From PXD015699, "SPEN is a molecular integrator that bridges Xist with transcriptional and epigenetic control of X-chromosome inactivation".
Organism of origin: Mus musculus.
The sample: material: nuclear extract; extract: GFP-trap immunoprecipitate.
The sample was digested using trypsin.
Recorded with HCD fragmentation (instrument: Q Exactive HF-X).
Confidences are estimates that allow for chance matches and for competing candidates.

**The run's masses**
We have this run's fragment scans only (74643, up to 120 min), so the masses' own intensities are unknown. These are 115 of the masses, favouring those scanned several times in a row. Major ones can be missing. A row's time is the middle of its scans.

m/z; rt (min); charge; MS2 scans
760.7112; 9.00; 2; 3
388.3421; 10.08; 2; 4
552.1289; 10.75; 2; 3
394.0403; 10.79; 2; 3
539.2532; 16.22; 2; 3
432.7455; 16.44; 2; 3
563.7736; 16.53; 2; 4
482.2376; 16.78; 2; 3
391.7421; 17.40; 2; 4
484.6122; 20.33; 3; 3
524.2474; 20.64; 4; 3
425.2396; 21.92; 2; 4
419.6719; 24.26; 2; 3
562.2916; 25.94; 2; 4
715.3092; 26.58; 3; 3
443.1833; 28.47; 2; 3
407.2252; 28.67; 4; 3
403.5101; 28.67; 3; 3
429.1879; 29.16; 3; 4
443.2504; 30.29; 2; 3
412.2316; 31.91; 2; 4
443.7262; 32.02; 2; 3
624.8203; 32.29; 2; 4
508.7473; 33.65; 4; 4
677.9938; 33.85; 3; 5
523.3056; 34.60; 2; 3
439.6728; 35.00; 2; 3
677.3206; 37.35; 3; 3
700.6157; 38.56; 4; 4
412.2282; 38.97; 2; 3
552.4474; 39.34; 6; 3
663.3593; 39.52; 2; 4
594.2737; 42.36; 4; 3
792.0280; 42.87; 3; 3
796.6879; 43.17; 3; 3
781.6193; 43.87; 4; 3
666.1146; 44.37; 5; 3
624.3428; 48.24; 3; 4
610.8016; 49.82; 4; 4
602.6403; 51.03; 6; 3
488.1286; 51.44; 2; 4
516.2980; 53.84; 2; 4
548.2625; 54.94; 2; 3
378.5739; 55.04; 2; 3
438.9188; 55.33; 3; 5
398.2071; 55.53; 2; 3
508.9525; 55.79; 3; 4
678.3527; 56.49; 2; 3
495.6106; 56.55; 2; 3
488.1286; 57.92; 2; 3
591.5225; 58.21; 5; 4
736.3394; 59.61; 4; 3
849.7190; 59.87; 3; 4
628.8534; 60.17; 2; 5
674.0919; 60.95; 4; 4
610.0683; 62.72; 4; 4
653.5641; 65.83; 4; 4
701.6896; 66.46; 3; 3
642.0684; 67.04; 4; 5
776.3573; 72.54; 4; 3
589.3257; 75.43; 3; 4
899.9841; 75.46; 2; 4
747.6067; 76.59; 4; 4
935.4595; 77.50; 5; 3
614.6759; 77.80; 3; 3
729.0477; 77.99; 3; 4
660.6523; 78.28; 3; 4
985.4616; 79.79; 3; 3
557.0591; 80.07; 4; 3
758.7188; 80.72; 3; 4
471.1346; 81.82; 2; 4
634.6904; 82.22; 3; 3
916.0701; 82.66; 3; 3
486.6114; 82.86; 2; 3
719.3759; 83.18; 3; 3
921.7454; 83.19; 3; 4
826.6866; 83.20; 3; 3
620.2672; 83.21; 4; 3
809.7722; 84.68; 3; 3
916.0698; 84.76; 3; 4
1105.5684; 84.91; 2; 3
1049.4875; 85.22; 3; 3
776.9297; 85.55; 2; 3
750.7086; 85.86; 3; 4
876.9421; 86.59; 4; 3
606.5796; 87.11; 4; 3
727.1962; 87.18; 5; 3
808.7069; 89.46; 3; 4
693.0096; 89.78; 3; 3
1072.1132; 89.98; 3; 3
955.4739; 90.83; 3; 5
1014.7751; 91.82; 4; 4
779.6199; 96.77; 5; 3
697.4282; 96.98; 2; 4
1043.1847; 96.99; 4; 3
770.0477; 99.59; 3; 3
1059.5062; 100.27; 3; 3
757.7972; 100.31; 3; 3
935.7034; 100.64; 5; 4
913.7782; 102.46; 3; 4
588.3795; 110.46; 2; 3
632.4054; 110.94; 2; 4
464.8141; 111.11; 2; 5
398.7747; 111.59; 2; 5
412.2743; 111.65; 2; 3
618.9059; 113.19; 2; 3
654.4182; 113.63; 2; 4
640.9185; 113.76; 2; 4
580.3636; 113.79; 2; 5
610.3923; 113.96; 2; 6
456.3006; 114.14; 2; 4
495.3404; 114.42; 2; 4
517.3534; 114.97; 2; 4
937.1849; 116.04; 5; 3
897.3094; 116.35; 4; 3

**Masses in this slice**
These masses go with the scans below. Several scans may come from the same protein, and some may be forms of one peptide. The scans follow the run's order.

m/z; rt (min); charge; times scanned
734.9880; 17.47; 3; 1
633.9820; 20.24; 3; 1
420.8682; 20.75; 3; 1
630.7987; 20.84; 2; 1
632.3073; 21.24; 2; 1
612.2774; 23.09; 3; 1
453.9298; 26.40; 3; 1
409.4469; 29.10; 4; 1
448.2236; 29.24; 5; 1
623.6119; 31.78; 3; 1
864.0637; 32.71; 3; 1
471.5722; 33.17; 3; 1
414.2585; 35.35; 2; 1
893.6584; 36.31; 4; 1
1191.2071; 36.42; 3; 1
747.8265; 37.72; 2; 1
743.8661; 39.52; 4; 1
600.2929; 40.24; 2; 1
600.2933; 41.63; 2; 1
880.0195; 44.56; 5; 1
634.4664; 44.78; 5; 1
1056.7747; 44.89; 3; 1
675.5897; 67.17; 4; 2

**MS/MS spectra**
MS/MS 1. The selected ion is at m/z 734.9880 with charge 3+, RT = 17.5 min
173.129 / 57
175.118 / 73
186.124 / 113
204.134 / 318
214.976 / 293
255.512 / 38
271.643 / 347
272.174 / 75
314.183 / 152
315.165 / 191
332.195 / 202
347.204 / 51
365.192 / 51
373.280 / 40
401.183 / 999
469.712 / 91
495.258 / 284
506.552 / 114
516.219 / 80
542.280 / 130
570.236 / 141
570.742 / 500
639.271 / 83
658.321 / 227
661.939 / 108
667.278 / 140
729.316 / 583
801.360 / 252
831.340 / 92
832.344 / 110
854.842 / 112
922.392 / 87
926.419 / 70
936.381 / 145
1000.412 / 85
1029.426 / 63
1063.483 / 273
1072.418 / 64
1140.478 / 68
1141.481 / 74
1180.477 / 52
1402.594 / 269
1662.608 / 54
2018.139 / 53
Assigned peaks:
204.134  y2 +GK
332.195  y3 +Q
495.258  y4 +Y
658.321  y5 +Y
926.419  y7 +MH
1063.483  y8 +H
1402.594  y11 +HSD
831.340  y14²⁺ +SGD
542.280  b4
271.643  b4²⁺
801.360  b7 +SGD
401.183  b7²⁺
469.712  b8²⁺ +H
1140.478  b10 +SD
570.742  b10²⁺
639.271  b11²⁺ +H
854.842  b14²⁺ +MHY
936.381  b15²⁺ +Y
1000.412  b16²⁺ +Q
186.124  y2-H2O
314.183  y3-H2O
729.316  parent-NH3³⁺
1141.481  b10 iso1
Sequences that fit:
1. RRNDSGDHSDHMHYYQGK (confident, 99%)
Protein: RNA binding motif protein 6 (Rbm6, S4R1W5)

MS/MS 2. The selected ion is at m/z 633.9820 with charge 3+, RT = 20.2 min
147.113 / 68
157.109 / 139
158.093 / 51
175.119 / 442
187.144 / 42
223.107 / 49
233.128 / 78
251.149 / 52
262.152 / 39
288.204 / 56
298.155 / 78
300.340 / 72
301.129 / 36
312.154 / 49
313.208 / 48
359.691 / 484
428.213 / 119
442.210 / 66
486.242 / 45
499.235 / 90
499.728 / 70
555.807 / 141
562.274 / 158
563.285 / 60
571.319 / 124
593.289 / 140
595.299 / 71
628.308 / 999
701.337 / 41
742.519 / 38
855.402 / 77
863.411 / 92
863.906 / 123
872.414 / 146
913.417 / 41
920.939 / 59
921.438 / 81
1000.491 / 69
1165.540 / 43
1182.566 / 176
Assigned peaks:
175.119  y1 +R
262.152  y2 +S
562.274  y4 +HY
359.691  y5²⁺ +R
872.414  y14²⁺
486.242  b4
312.154  b5²⁺ +H
442.210  b7²⁺ +PY
1182.566  b10 +LAD
863.411  b14²⁺
157.109  y1-H2O
158.093  y1-NH3
1000.491  y8-NH3
863.906  y14-NH3²⁺
1165.540  b10-NH3
628.308  parent-NH3³⁺
301.129  int. HY
Sequences that fit:
1. RQNSHPYLADRHYSR (confident, 99%)
Protein: RNA-binding protein 7 (Rbm7, Q9CQT2)

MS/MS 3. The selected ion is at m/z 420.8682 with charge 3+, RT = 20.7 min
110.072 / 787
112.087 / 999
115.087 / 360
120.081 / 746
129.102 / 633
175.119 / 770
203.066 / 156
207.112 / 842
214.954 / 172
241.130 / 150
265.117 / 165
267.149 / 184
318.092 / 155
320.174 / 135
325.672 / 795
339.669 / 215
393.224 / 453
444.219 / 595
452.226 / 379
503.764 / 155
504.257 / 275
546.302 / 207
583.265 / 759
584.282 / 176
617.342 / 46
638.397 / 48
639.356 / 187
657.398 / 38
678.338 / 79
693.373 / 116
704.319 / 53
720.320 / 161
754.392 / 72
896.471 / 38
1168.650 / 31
Assigned peaks:
175.119  y1 +R
452.226  y3 +NY
583.265  y4 +M
720.320  y5 +H
444.219  b4
678.338  b6 +PH
339.669  b6²⁺
320.174  y2-H2O
110.072  immonium H
112.087  immonium R-NH3
Sequences that fit:
1. GRETPHMNYR (confident, 99%)
Protein: RNA binding motif protein 6 (Rbm6, S4R1W5)

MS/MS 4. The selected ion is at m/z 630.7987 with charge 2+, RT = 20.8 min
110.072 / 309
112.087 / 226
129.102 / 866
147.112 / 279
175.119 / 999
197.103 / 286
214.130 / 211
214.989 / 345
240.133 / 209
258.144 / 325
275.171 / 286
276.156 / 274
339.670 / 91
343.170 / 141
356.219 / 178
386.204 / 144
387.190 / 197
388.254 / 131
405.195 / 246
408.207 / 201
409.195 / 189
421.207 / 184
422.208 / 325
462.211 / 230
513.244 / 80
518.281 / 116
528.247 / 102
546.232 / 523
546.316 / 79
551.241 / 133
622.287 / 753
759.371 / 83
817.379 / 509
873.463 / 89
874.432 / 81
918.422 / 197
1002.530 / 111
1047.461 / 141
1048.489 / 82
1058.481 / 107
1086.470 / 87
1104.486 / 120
Assigned peaks:
175.119  y1 +R
817.379  y6
409.195  y6²⁺
918.422  y7 +T
1047.461  y8 +E
214.130  b2 +GR
343.170  b3 +E
339.670  b6²⁺ +TPH
405.195  b7²⁺ +M
462.211  b8²⁺ +N
1086.470  b9 +Y
197.103  b2-NH3
1058.481  a9
622.287  parent-NH3²⁺
110.072  immonium H
112.087  immonium R-NH3
Sequences that fit:
1. GRETPHMNYR (confident, 99%)
Protein: RNA binding motif protein 6 (Rbm6, S4R1W5)

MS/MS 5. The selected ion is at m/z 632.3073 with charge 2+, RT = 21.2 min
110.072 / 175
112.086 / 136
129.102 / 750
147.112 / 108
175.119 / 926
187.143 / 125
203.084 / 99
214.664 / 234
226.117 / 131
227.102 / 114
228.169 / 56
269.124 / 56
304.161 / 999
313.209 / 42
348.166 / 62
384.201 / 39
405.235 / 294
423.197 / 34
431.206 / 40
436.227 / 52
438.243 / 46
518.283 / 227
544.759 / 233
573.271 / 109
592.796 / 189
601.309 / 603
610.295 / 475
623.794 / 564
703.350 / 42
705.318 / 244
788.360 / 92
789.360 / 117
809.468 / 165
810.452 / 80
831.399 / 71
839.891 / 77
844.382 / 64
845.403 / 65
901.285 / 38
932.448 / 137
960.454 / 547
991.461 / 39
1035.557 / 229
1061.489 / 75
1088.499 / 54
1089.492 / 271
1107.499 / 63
Assigned peaks:
175.119  y1 +R
304.161  y2 +E
705.318  y6
431.206  y7²⁺ +R
703.350  b7
831.399  b8 +Q
960.454  b9 +E
1089.492  b10 +E
844.382  y7-NH3
991.461  y8-NH3
1088.499  y9-NH3
544.759  y9-NH3²⁺
573.271  y10-NH3²⁺
623.794  parent-NH3²⁺
112.086  immonium R-NH3
Sequences that fit:
1. TGPFRGSQEER (confident, 99%)
Protein: RNA binding motif protein 6 (Rbm6, S4R1W5)

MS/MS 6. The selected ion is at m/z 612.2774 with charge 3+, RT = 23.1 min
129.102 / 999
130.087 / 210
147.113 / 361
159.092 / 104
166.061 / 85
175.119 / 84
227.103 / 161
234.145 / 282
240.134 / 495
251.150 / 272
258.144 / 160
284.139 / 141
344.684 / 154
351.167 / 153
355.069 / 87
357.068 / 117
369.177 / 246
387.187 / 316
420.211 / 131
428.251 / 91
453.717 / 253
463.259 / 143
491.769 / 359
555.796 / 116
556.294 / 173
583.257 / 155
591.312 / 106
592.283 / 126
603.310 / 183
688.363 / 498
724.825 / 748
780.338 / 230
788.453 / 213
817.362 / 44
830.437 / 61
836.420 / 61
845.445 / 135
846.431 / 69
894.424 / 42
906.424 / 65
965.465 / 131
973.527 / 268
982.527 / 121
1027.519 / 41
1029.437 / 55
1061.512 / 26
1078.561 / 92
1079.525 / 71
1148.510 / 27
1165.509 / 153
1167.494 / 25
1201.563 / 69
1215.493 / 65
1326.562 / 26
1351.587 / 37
Assigned peaks:
147.113  y1 +K
234.145  y2 +S
420.211  y4 +GE
906.424  y8
453.717  y8²⁺
1165.509  y11 +SGD
583.257  y11²⁺
1351.587  y12 +W
724.825  y13²⁺ +P
258.144  b2 +EK
387.187  b3 +E
129.102  y1-H2O
130.087  y1-NH3
780.338  y14-H2O²⁺
240.134  b2-H2O
369.177  b3-H2O
227.103  int. EP
284.139  int. PW
159.092  immonium W
Sequences that fit:
1. EKEPWSGDSRQDGESK (confident, 99%)
Protein: RNA binding motif protein 6 (Rbm6, S4R1W5)

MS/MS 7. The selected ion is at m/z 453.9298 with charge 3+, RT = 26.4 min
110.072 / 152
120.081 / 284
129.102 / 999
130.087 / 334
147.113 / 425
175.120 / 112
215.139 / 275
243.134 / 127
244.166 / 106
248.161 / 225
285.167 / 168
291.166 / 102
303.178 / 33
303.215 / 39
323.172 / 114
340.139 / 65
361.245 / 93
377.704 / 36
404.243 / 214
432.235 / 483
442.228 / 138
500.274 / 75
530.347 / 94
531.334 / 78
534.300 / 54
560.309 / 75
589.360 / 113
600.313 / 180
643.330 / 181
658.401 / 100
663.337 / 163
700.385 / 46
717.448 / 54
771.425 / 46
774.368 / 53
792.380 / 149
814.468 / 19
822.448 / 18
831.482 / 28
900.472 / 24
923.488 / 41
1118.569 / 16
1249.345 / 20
Assigned peaks:
147.113  y1 +K
248.161  y2 +T
361.245  y3 +L
589.360  y5 +EV
717.448  y6 +K
831.482  y7 +N
285.167  b2 +RQ
432.235  b3 +F
643.330  b5 +PN
771.425  b6 +K
900.472  b7 +E
500.274  b8²⁺ +V
129.102  y1-H2O
130.087  y1-NH3
814.468  y7-NH3
377.704  b6-NH3²⁺
442.228  b7-NH3²⁺
404.243  a3
215.139  int. LT
120.081  immonium F
Sequences that fit:
1. RQFPNKEVLTK (confident, 99%)
Protein: RNA binding motif protein 6 (Rbm6, S4R1W5)

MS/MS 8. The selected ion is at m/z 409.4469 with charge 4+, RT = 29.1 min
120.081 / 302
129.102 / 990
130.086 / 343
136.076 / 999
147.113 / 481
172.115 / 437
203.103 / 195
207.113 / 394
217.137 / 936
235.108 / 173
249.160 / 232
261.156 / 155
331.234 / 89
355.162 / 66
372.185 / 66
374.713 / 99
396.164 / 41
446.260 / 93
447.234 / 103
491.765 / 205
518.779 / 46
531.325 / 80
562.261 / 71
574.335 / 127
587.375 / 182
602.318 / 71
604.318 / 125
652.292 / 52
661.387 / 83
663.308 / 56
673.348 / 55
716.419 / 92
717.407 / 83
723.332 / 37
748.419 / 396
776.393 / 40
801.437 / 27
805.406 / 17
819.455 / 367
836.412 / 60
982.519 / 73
Assigned peaks:
147.113  y1 +K
261.156  y2 +N
447.234  y3 +W
562.261  y4 +D
663.308  y5 +T
776.393  y6 +L
372.185  b3 +KEN
129.102  y1-H2O
130.086  y1-NH3
355.162  b3-NH3
Sequences that fit:
1. KENEDDKLTDWNK (confident, 99%)
Protein: RNA binding motif protein 6 (Rbm6, S4R1W5)

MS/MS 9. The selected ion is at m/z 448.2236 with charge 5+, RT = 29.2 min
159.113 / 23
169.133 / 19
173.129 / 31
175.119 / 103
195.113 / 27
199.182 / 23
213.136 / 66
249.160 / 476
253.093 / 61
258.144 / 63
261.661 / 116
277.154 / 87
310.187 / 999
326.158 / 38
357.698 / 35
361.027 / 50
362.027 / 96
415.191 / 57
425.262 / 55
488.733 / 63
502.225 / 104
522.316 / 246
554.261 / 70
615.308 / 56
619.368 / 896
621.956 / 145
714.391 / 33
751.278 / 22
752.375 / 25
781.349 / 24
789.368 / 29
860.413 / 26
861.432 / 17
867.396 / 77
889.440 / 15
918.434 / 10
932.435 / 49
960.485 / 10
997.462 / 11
Assigned peaks:
415.191  b3 +REE
502.225  b4 +S
615.308  b5 +I
752.375  b6 +H
867.396  b7 +D
932.435  b16²⁺
621.956  b16³⁺
258.144  y2-NH3
Sequences that fit:
1. REESIHDHAMERPAFGVQK (probable, 90%)
Protein: RNA binding motif protein 6 (Rbm6, S4R1W5)

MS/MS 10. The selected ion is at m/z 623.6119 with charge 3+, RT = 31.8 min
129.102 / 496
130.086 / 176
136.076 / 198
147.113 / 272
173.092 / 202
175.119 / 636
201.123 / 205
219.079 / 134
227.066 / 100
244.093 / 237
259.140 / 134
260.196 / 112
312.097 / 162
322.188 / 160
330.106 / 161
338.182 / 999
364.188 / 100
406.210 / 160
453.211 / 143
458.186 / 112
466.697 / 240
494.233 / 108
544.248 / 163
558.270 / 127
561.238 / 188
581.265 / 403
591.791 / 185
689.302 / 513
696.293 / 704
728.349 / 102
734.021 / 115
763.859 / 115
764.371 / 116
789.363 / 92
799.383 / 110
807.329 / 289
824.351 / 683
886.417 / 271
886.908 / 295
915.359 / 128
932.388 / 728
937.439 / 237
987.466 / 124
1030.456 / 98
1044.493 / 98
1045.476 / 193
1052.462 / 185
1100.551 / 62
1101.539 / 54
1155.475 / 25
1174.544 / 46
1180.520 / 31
Assigned peaks:
175.119  y1 +R
338.182  y2 +Y
453.211  y3 +D
581.265  y4 +Q
696.293  y5 +D
824.351  y6 +Q
937.439  y7 +L
1052.462  y8 +D
1180.520  y9 +Q
219.079  b2 +MS
561.238  b5 +RDA
689.302  b6 +Q
932.388  b8 +QD
466.697  b8²⁺
1045.476  b9 +L
807.329  y6-NH3
915.359  b8-NH3
458.186  b8-NH3²⁺
244.093  int. QD
136.076  immonium Y
Sequences that fit:
1. MSRDAQQDLQDQDYR (confident, 99%)
Protein: RNA binding motif protein 6 (Rbm6, S4R1W5)

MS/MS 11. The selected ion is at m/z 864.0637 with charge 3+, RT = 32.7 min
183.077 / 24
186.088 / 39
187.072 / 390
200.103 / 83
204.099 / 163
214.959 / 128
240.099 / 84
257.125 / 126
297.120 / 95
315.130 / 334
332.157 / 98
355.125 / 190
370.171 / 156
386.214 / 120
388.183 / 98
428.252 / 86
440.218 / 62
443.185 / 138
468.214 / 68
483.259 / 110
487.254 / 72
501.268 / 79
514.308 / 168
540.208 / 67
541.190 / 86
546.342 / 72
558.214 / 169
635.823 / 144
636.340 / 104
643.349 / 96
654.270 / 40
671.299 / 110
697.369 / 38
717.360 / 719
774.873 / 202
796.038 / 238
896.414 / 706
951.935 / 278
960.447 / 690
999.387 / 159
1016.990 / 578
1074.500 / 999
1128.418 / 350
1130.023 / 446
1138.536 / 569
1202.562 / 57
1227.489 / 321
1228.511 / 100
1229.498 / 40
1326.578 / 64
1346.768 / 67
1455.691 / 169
Assigned peaks:
386.214  y3 +PNR
514.308  y4 +K
643.349  y5 +E
635.823  y11²⁺
717.360  y12²⁺ +Y
774.873  y13²⁺ +D
896.414  y15²⁺ +DQ
960.447  y16²⁺ +Q
1016.990  y17²⁺ +L
1074.500  y18²⁺ +D
1138.536  y19²⁺ +Q
1202.562  y20²⁺ +Q
187.072  b2 +DA
315.130  b3 +Q
443.185  b4 +Q
558.214  b5 +D
671.299  b6 +L
951.935  y16-NH3²⁺
1130.023  y19-NH3²⁺
297.120  b3-H2O
540.208  b5-H2O
541.190  b5-NH3
654.270  b6-NH3
200.103  int. AQ
257.125  int. QQ
Sequences that fit:
1. DAQQDLQDQDYRTGPSEEKPNR (confident, 99%)
Protein: RNA binding motif protein 6 (Rbm6, S4R1W5)

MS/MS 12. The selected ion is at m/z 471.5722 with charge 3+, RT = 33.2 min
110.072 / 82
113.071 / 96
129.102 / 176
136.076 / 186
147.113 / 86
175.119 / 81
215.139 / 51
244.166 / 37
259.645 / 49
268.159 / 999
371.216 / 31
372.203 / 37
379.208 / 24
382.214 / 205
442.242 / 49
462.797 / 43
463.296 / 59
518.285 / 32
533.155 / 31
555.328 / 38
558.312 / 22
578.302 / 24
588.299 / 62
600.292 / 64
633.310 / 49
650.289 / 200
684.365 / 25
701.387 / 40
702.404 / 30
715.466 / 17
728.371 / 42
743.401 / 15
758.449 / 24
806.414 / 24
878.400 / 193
Assigned peaks:
175.119  y1 +R
268.159  y4²⁺ +FRG
382.214  y6²⁺ +LD
600.292  y10²⁺
372.203  b4
650.289  b6 +YD
878.400  b8 +LD
371.216  y3-NH3
518.285  y4-NH3
259.645  y4-NH3²⁺
633.310  y5-NH3
136.076  immonium Y
Sequences that fit:
1. GRGTYDLDFRGR (probable, 90%)
Protein: RNA binding motif protein 6 (Rbm6, S4R1W5)

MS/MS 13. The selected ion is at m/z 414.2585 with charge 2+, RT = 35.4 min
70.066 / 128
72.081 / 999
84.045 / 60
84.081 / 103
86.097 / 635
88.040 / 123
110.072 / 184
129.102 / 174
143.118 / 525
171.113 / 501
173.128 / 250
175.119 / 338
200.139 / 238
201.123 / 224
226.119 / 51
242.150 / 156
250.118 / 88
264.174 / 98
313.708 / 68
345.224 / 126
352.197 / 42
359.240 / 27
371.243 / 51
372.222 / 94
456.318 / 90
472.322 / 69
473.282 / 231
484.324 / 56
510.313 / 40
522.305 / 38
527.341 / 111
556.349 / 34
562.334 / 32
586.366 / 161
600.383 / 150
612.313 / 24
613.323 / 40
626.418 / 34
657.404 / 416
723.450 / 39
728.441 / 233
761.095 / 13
Assigned peaks:
175.119  y1 +R
345.224  y3 +GI
473.282  y4 +Q
586.366  y5 +L
657.404  y6 +A
728.441  y7 +A
171.113  b2 +VA
242.150  b3 +A
522.305  b6-H2O
143.118  a2
72.081  immonium V
84.045  immonium Q-NH3
86.097  immonium L/I
Sequences that fit:
1. VAALQGIR (confident, 99%)
Protein: RCC1 and BTB domain-containing protein 2 (Rcbtb2, Q99LJ7)

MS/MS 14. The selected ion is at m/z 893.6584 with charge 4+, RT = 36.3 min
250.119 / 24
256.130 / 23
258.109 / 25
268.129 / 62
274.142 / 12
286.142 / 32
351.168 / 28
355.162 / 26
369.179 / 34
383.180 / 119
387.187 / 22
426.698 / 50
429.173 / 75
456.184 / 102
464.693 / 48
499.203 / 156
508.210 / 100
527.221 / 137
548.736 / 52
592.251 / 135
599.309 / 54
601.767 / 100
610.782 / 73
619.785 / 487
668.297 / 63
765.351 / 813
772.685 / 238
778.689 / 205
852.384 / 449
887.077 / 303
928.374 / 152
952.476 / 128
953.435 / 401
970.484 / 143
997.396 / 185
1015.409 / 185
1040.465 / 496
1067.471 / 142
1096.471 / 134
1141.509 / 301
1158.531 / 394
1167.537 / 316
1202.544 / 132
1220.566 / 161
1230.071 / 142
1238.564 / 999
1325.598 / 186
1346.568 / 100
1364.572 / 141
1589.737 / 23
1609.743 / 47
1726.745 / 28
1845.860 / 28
Assigned peaks:
668.297  y5
765.351  y6 +P
383.180  y6²⁺
852.384  y7 +S
426.698  y7²⁺
953.435  y8 +T
1040.465  y9 +S
1141.509  y10 +T
1238.564  y11 +P
619.785  y11²⁺
1325.598  y12 +S
1609.743  y15 +GNL
1845.860  y17 +HV
456.184  b5
527.221  b6 +A
429.173  b9²⁺ +SQD
928.374  b10 +A
464.693  b10²⁺
1015.409  b11 +S
508.210  b11²⁺
1364.572  b14 +VSY
1726.745  b17 +PQH
1067.471  b21²⁺
1167.537  b23²⁺ +LS
778.689  b23³⁺
1220.566  y11-H2O
610.782  y11-H2O²⁺
997.396  b11-H2O
499.203  b11-H2O²⁺
1096.471  b12-H2O
548.736  b12-H2O²⁺
592.251  b13-H2O²⁺
1346.568  b14-H2O
1158.531  b23-H2O²⁺
256.130  int. SVS-H2O
268.129  int. SPT-H2O
274.142  int. SVS
286.142  int. SPT
387.187  int. PTST
599.309  int. PQHHV
Sequences that fit:
1. SGSSHASQDASVSYPQHHVGNLSPTSTSPNSYER (confident, 99%)
Protein: RNA-binding protein 7 (Rbm7, Q9CQT2)

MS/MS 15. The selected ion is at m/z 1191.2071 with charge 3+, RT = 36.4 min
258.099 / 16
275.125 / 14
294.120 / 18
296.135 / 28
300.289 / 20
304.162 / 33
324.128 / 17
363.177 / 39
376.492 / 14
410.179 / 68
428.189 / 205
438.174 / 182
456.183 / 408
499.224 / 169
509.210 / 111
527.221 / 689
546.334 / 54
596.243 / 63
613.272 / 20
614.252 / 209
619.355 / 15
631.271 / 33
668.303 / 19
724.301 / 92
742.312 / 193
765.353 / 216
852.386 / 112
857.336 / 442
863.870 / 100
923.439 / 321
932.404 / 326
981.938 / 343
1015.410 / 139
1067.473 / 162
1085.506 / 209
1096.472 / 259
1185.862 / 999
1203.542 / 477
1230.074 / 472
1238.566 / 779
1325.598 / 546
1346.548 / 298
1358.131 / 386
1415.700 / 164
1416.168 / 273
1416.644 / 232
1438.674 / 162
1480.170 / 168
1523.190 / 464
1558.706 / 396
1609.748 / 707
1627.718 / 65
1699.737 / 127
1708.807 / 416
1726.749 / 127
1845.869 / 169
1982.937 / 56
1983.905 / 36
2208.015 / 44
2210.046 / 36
Same neutral mass as scan 14, in a different charge state and at about the same time. Shared peaks include that scan's b21²⁺, y5, y6, y7, y11, y12, y15 and y17.
Assigned peaks:
304.162  y2 +ER
668.303  y5 +NSY
765.353  y6 +P
852.386  y7 +S
1238.566  y11
1325.598  y12 +S
1438.674  y13 +L
1609.748  y15 +GN
1708.807  y16 +V
1845.869  y17 +H
923.439  y17²⁺
1982.937  y18 +H
2208.015  y20 +PQ
1358.131  y25²⁺
1523.190  y28²⁺ +SQD
1558.706  y29²⁺ +A
456.183  b5
527.221  b6 +A
614.252  b7 +S
742.312  b8 +Q
857.336  b9 +D
1015.410  b11 +AS
1726.749  b17
863.870  b17²⁺
932.404  b18²⁺ +H
981.938  b19²⁺ +V
1067.473  b21²⁺ +GN
438.174  b5-H2O
509.210  b6-H2O
596.243  b7-H2O
724.301  b8-H2O
1096.472  b12-H2O
1346.548  b14-H2O
428.189  a5
499.224  a6
275.125  int. HH
296.135  int. SHA
363.177  int. PQH
Sequences that fit:
1. SGSSHASQDASVSYPQHHVGNLSPTSTSPNSYER (confident, 99%)
Protein: RNA-binding protein 7 (Rbm7, Q9CQT2)

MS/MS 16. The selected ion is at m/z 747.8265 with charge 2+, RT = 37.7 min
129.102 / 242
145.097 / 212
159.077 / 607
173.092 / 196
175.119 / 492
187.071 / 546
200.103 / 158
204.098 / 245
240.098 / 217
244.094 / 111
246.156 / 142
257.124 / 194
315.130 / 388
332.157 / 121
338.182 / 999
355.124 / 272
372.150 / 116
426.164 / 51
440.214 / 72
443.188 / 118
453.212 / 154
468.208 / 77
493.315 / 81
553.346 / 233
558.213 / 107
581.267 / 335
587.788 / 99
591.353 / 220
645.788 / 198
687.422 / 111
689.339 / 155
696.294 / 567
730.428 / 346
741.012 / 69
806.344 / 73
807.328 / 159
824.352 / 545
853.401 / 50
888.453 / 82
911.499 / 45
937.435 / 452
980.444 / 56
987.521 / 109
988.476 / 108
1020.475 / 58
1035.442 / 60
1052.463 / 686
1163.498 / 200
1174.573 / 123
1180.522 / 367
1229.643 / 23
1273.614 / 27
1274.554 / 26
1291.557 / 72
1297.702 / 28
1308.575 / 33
Relative to scan 10, this peptide measures about 374.18 Da lighter. Recurring here: that scan's y2, y3, y4, y5, y6, y7, y8 and y9. Moved by the same mass: that scan's b6 to 315.130 (b3 here), b8 to 558.213 (b5 here).
Assigned peaks:
175.119  y1 +R
338.182  y2 +Y
453.212  y3 +D
581.267  y4 +Q
696.294  y5 +D
824.352  y6 +Q
937.435  y7 +L
1052.463  y8 +D
1180.522  y9 +Q
1308.575  y10 +Q
187.071  b2 +DA
315.130  b3 +Q
443.188  b4 +Q
558.213  b5 +D
806.344  y6-H2O
807.328  y6-NH3
1035.442  y8-NH3
1163.498  y9-NH3
1291.557  y10-NH3
645.788  y10-H2O²⁺
426.164  b4-NH3
159.077  a2
200.103  int. AQ
244.094  int. QD
257.124  int. QQ
372.150  int. QQD
Sequences that fit:
1. DAQQDLQDQDYR (confident, 99%)
Protein: RNA binding motif protein 6 (Rbm6, S4R1W5)

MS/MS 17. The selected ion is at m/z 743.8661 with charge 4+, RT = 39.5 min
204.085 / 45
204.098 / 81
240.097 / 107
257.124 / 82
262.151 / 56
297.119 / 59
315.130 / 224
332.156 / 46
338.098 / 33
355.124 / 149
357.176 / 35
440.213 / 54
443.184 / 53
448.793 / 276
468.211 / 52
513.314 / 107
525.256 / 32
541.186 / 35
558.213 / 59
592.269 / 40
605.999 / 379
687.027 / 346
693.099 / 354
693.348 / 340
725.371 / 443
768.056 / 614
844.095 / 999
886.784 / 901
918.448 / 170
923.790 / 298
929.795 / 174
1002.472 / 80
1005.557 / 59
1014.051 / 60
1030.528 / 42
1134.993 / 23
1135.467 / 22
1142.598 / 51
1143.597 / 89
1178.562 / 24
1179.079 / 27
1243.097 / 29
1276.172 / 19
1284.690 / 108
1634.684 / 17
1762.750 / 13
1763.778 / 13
Relative to scan 11, this peptide measures about 382.27 Da heavier. Recurring here: that scan's b3, b4 and b5.
Assigned peaks:
448.793  y7²⁺
513.314  y8²⁺ +E
605.999  y15³⁺
687.027  y17³⁺ +QD
725.371  y18³⁺ +D
768.056  y19³⁺ +Q
844.095  y21³⁺ +DL
886.784  y22³⁺ +Q
315.130  b3 +DAQ
443.184  b4 +Q
558.213  b5 +D
1634.684  b14
297.119  b3-H2O
541.186  b5-NH3
257.124  int. QQ
357.176  int. QDL
Sequences that fit:
1. DAQQDLQDQDYRTGPSEEKPNRLIR (probable, 90%)
Protein: RNA binding motif protein 6 (Rbm6, S4R1W5)

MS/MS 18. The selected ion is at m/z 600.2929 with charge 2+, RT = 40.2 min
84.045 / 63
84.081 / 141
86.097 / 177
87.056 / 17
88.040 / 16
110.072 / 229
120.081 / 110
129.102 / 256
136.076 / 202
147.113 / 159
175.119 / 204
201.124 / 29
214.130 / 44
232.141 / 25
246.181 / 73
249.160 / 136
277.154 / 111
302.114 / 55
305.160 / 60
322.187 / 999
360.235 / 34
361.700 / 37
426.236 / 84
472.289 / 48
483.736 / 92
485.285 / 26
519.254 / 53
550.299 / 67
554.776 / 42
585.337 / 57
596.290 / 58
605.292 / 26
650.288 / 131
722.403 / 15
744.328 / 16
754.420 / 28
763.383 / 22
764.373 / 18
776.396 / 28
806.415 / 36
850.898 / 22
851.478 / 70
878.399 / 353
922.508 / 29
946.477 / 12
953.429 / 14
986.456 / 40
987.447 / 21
Compared with scan 12, this peptide measures about 213.12 Da lighter. Shared peaks include scan 12's b6, b8 and y1.
Assigned peaks:
175.119  y1 +R
322.187  y2 +F
550.299  y4 +LD
986.456  y8
214.130  b2 +GR
650.288  b6
878.399  b8 +LD
305.160  y2-NH3
86.097  immonium L/I
88.040  immonium D
120.081  immonium F
136.076  immonium Y
Sequences that fit:
1. GRGTYDLDFR (confident, 99%)
Protein: RNA binding motif protein 6 (Rbm6, S4R1W5)

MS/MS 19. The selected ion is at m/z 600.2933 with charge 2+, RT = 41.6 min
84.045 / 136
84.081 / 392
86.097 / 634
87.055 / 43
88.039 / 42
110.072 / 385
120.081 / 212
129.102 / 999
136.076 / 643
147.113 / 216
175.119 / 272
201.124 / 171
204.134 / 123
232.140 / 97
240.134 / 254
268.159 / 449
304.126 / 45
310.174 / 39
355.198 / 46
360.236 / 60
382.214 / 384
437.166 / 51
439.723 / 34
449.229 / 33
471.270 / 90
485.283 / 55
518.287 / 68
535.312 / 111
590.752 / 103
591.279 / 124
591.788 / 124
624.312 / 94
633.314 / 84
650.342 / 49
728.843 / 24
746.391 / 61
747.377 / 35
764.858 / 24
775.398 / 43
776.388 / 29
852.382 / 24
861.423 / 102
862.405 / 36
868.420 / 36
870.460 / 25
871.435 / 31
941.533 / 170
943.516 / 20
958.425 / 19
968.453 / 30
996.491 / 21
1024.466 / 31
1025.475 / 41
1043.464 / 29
Compared with scan 12, the neutral mass is about 213.12 Da lighter. The peaks in common include that scan's y1 and y6²⁺. Moved by the same mass: that scan's b6 to 437.166 (b4 here).
Assigned peaks:
175.119  y1 +R
232.140  y2 +G
535.312  y4 +FR
650.342  y5 +D
382.214  y6²⁺ +L
439.723  y7²⁺ +D
437.166  b4
968.453  b8
1025.475  b9 +G
518.287  y4-NH3
633.314  y5-NH3
746.391  y6-NH3
861.423  y7-NH3
304.126  b3-H2O
591.279  parent-H2O²⁺
591.788  parent-NH3²⁺
86.097  immonium L/I
88.039  immonium D
120.081  immonium F
136.076  immonium Y
Sequences that fit:
1. GTYDLDFRGR (confident, 99%)
Protein: RNA binding motif protein 6 (Rbm6, S4R1W5)

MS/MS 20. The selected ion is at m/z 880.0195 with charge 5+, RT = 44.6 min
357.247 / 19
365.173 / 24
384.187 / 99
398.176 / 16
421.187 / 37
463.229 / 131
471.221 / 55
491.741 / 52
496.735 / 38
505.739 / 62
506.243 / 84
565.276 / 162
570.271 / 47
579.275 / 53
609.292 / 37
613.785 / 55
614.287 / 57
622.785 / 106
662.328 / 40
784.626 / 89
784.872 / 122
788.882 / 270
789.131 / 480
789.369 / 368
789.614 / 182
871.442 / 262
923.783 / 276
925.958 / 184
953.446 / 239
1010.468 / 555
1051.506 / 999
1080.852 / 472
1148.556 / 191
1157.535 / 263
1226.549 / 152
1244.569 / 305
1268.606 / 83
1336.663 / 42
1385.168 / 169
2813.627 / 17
Assigned peaks:
925.958  y16²⁺
1385.168  y24²⁺
923.783  y24³⁺
1051.506  y28³⁺
1148.556  y31³⁺ +GFS
953.446  b9
1010.468  b10 +G
505.739  b10²⁺
1157.535  b11 +F
579.275  b11²⁺
1244.569  b12 +S
622.785  b12²⁺
496.735  b10-H2O²⁺
570.271  b11-H2O²⁺
1226.549  b12-H2O
613.785  b12-H2O²⁺
384.187  int. PSAQ
662.328  int. PHADQL
614.287  b12-H2O²⁺ iso1
Sequences that fit:
1. FGSPHADQLGFSPSAQPHGHTFNQSSSSQWRQDALSSQRK (possible, 60%)
2. anything else (possible, 40%)
Protein: RNA-binding protein 7 (Rbm7, Q9CQT2), if the peptide is right

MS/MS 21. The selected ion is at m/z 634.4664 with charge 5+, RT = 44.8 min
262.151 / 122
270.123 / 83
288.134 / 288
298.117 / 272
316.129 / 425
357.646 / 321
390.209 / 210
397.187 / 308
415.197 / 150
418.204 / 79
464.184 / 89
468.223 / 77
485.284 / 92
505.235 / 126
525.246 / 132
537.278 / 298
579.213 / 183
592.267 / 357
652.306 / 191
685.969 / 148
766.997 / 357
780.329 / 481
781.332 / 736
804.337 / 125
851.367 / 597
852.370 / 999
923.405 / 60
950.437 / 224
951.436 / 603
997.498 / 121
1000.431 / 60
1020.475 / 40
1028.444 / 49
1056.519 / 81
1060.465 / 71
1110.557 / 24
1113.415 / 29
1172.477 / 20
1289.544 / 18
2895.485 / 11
Assigned peaks:
262.151  y2 +SR
390.209  y3 +Q
537.278  y4 +F
652.306  y5 +D
1060.465  y9
1289.544  y12 +GGD
1028.444  y19²⁺
685.969  y19³⁺
766.997  y22³⁺ +GGE
464.184  b5
579.213  b6 +D
1113.415  b11
Sequences that fit:
1. DGPHGDYQGGEGPGHDFRGGDFSSSDFQSR (probable, 90%)
Protein: RNA binding motif protein 6 (Rbm6, S4R1W5)

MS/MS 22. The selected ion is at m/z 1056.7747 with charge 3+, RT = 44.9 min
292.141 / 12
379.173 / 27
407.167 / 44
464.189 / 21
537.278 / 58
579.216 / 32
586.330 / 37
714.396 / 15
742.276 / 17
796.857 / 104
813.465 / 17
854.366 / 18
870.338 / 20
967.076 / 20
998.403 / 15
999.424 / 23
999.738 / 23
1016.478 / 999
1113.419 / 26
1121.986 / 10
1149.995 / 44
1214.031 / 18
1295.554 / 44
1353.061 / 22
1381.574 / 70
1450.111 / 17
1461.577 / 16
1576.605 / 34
Same neutral mass as scan 21, in a different charge state and at about the same time. Shared peaks include that scan's b5, b6, b11 and y4.
Assigned peaks:
537.278  y4
796.857  y14²⁺
854.366  y15²⁺ +D
1149.995  y22²⁺
1295.554  y24²⁺ +YQ
1353.061  y25²⁺ +D
1381.574  y26²⁺ +G
1450.111  y27²⁺ +H
967.076  y27³⁺
999.424  y28³⁺ +P
407.167  b4
464.189  b5 +G
579.216  b6 +D
742.276  b7 +Y
870.338  b8 +Q
1113.419  b11 +GGE
1461.577  b15
1576.605  b16 +D
379.173  a4
292.141  int. GPH
Sequences that fit:
1. DGPHGDYQGGEGPGHDFRGGDFSSSDFQSR (probable, 90%)
Protein: RNA binding motif protein 6 (Rbm6, S4R1W5)

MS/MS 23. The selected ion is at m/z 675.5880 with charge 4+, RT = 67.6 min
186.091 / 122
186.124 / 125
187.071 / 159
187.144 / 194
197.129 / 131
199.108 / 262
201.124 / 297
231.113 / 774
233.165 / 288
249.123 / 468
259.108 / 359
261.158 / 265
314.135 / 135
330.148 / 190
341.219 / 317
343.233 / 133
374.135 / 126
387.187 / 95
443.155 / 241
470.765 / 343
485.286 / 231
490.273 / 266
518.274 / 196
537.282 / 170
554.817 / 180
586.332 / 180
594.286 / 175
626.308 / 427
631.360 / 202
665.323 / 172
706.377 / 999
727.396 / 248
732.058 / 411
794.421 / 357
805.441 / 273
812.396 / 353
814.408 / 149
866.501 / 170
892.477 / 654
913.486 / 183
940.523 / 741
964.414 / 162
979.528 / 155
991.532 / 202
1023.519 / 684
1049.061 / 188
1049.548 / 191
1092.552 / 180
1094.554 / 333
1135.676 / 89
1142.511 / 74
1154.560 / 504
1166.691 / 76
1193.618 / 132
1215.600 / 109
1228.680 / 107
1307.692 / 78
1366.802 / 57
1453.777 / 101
Assigned peaks:
518.274  y4
631.360  y5 +I
794.421  y6 +Y
979.528  y8 +GK
490.273  y8²⁺
1094.554  y9 +D
1193.618  y10 +V
1453.777  y12 +FL
727.396  y12²⁺
991.532  y17²⁺
1049.061  y18²⁺ +D
732.058  y19³⁺ +P
259.108  b2-H2O
374.135  b3-H2O
249.123  a2
314.135  int. PDT
Sequences that fit:
1. EFDNPDTADLKFLVDGKYIYAHK (probable, 90%)
Protein: RCC1 and BTB domain-containing protein 2 (Rcbtb2, Q99LJ7)

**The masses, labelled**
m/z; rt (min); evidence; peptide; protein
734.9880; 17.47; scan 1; RRNDSGDHSDHMHYYQGK; Rbm6
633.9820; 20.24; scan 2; RQNSHPYLADRHYSR; Rbm7
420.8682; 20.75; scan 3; GRETPHMNYR; Rbm6
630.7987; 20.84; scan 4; GRETPHMNYR; Rbm6
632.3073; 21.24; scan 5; TGPFRGSQEER; Rbm6
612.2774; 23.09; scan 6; EKEPWSGDSRQDGESK; Rbm6
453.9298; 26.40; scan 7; RQFPNKEVLTK; Rbm6
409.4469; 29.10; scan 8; KENEDDKLTDWNK; Rbm6
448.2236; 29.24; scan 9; REESIHDHAMERPAFGVQK; Rbm6
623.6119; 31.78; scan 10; MSRDAQQDLQDQDYR; Rbm6
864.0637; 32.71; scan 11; DAQQDLQDQDYRTGPSEEKPNR; Rbm6
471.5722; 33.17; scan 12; GRGTYDLDFRGR; Rbm6
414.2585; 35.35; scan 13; VAALQGIR; Rcbtb2
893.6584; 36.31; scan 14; SGSSHASQDASVSYPQHHVGNLSPTSTSPNSYER; Rbm7
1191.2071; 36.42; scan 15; SGSSHASQDASVSYPQHHVGNLSPTSTSPNSYER; Rbm7
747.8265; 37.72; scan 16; DAQQDLQDQDYR; Rbm6
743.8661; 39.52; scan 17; DAQQDLQDQDYRTGPSEEKPNRLIR; Rbm6
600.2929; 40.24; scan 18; GRGTYDLDFR; Rbm6
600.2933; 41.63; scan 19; GTYDLDFRGR; Rbm6
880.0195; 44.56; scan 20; FGSPHADQLGFSPSAQPHGHTFNQSSSSQWRQDALSSQRK (uncertain); Rbm7, if the peptide is right
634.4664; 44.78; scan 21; DGPHGDYQGGEGPGHDFRGGDFSSSDFQSR; Rbm6
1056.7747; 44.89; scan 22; DGPHGDYQGGEGPGHDFRGGDFSSSDFQSR; Rbm6
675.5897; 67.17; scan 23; EFDNPDTADLKFLVDGKYIYAHK; Rcbtb2

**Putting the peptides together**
- Scans 1, 3, 4, 5, 6, 7, 8, 9, 10, 11, 12, 16, 17, 18, 19, 21 and 22: 15 peptides of RNA binding motif protein 6 (Rbm6, S4R1W5). These scans cover residues 11-21, 79-108, 147-156, 177-188, 313-331, 432-459, 638-653, 739-756, 937-949 and 957-967 of its 1118 residues.
- Scans 2, 14 and 15: 2 peptides of RNA-binding protein 7 (Rbm7, Q9CQT2). These scans cover residues 86-119 and 200-214 of its 265 residues. Scan 20 may belong here too.
- Scans 13 and 23: 2 peptides of RCC1 and BTB domain-containing protein 2 (Rcbtb2, Q99LJ7). These scans cover residues 251-258 and 387-409 of its 551 residues.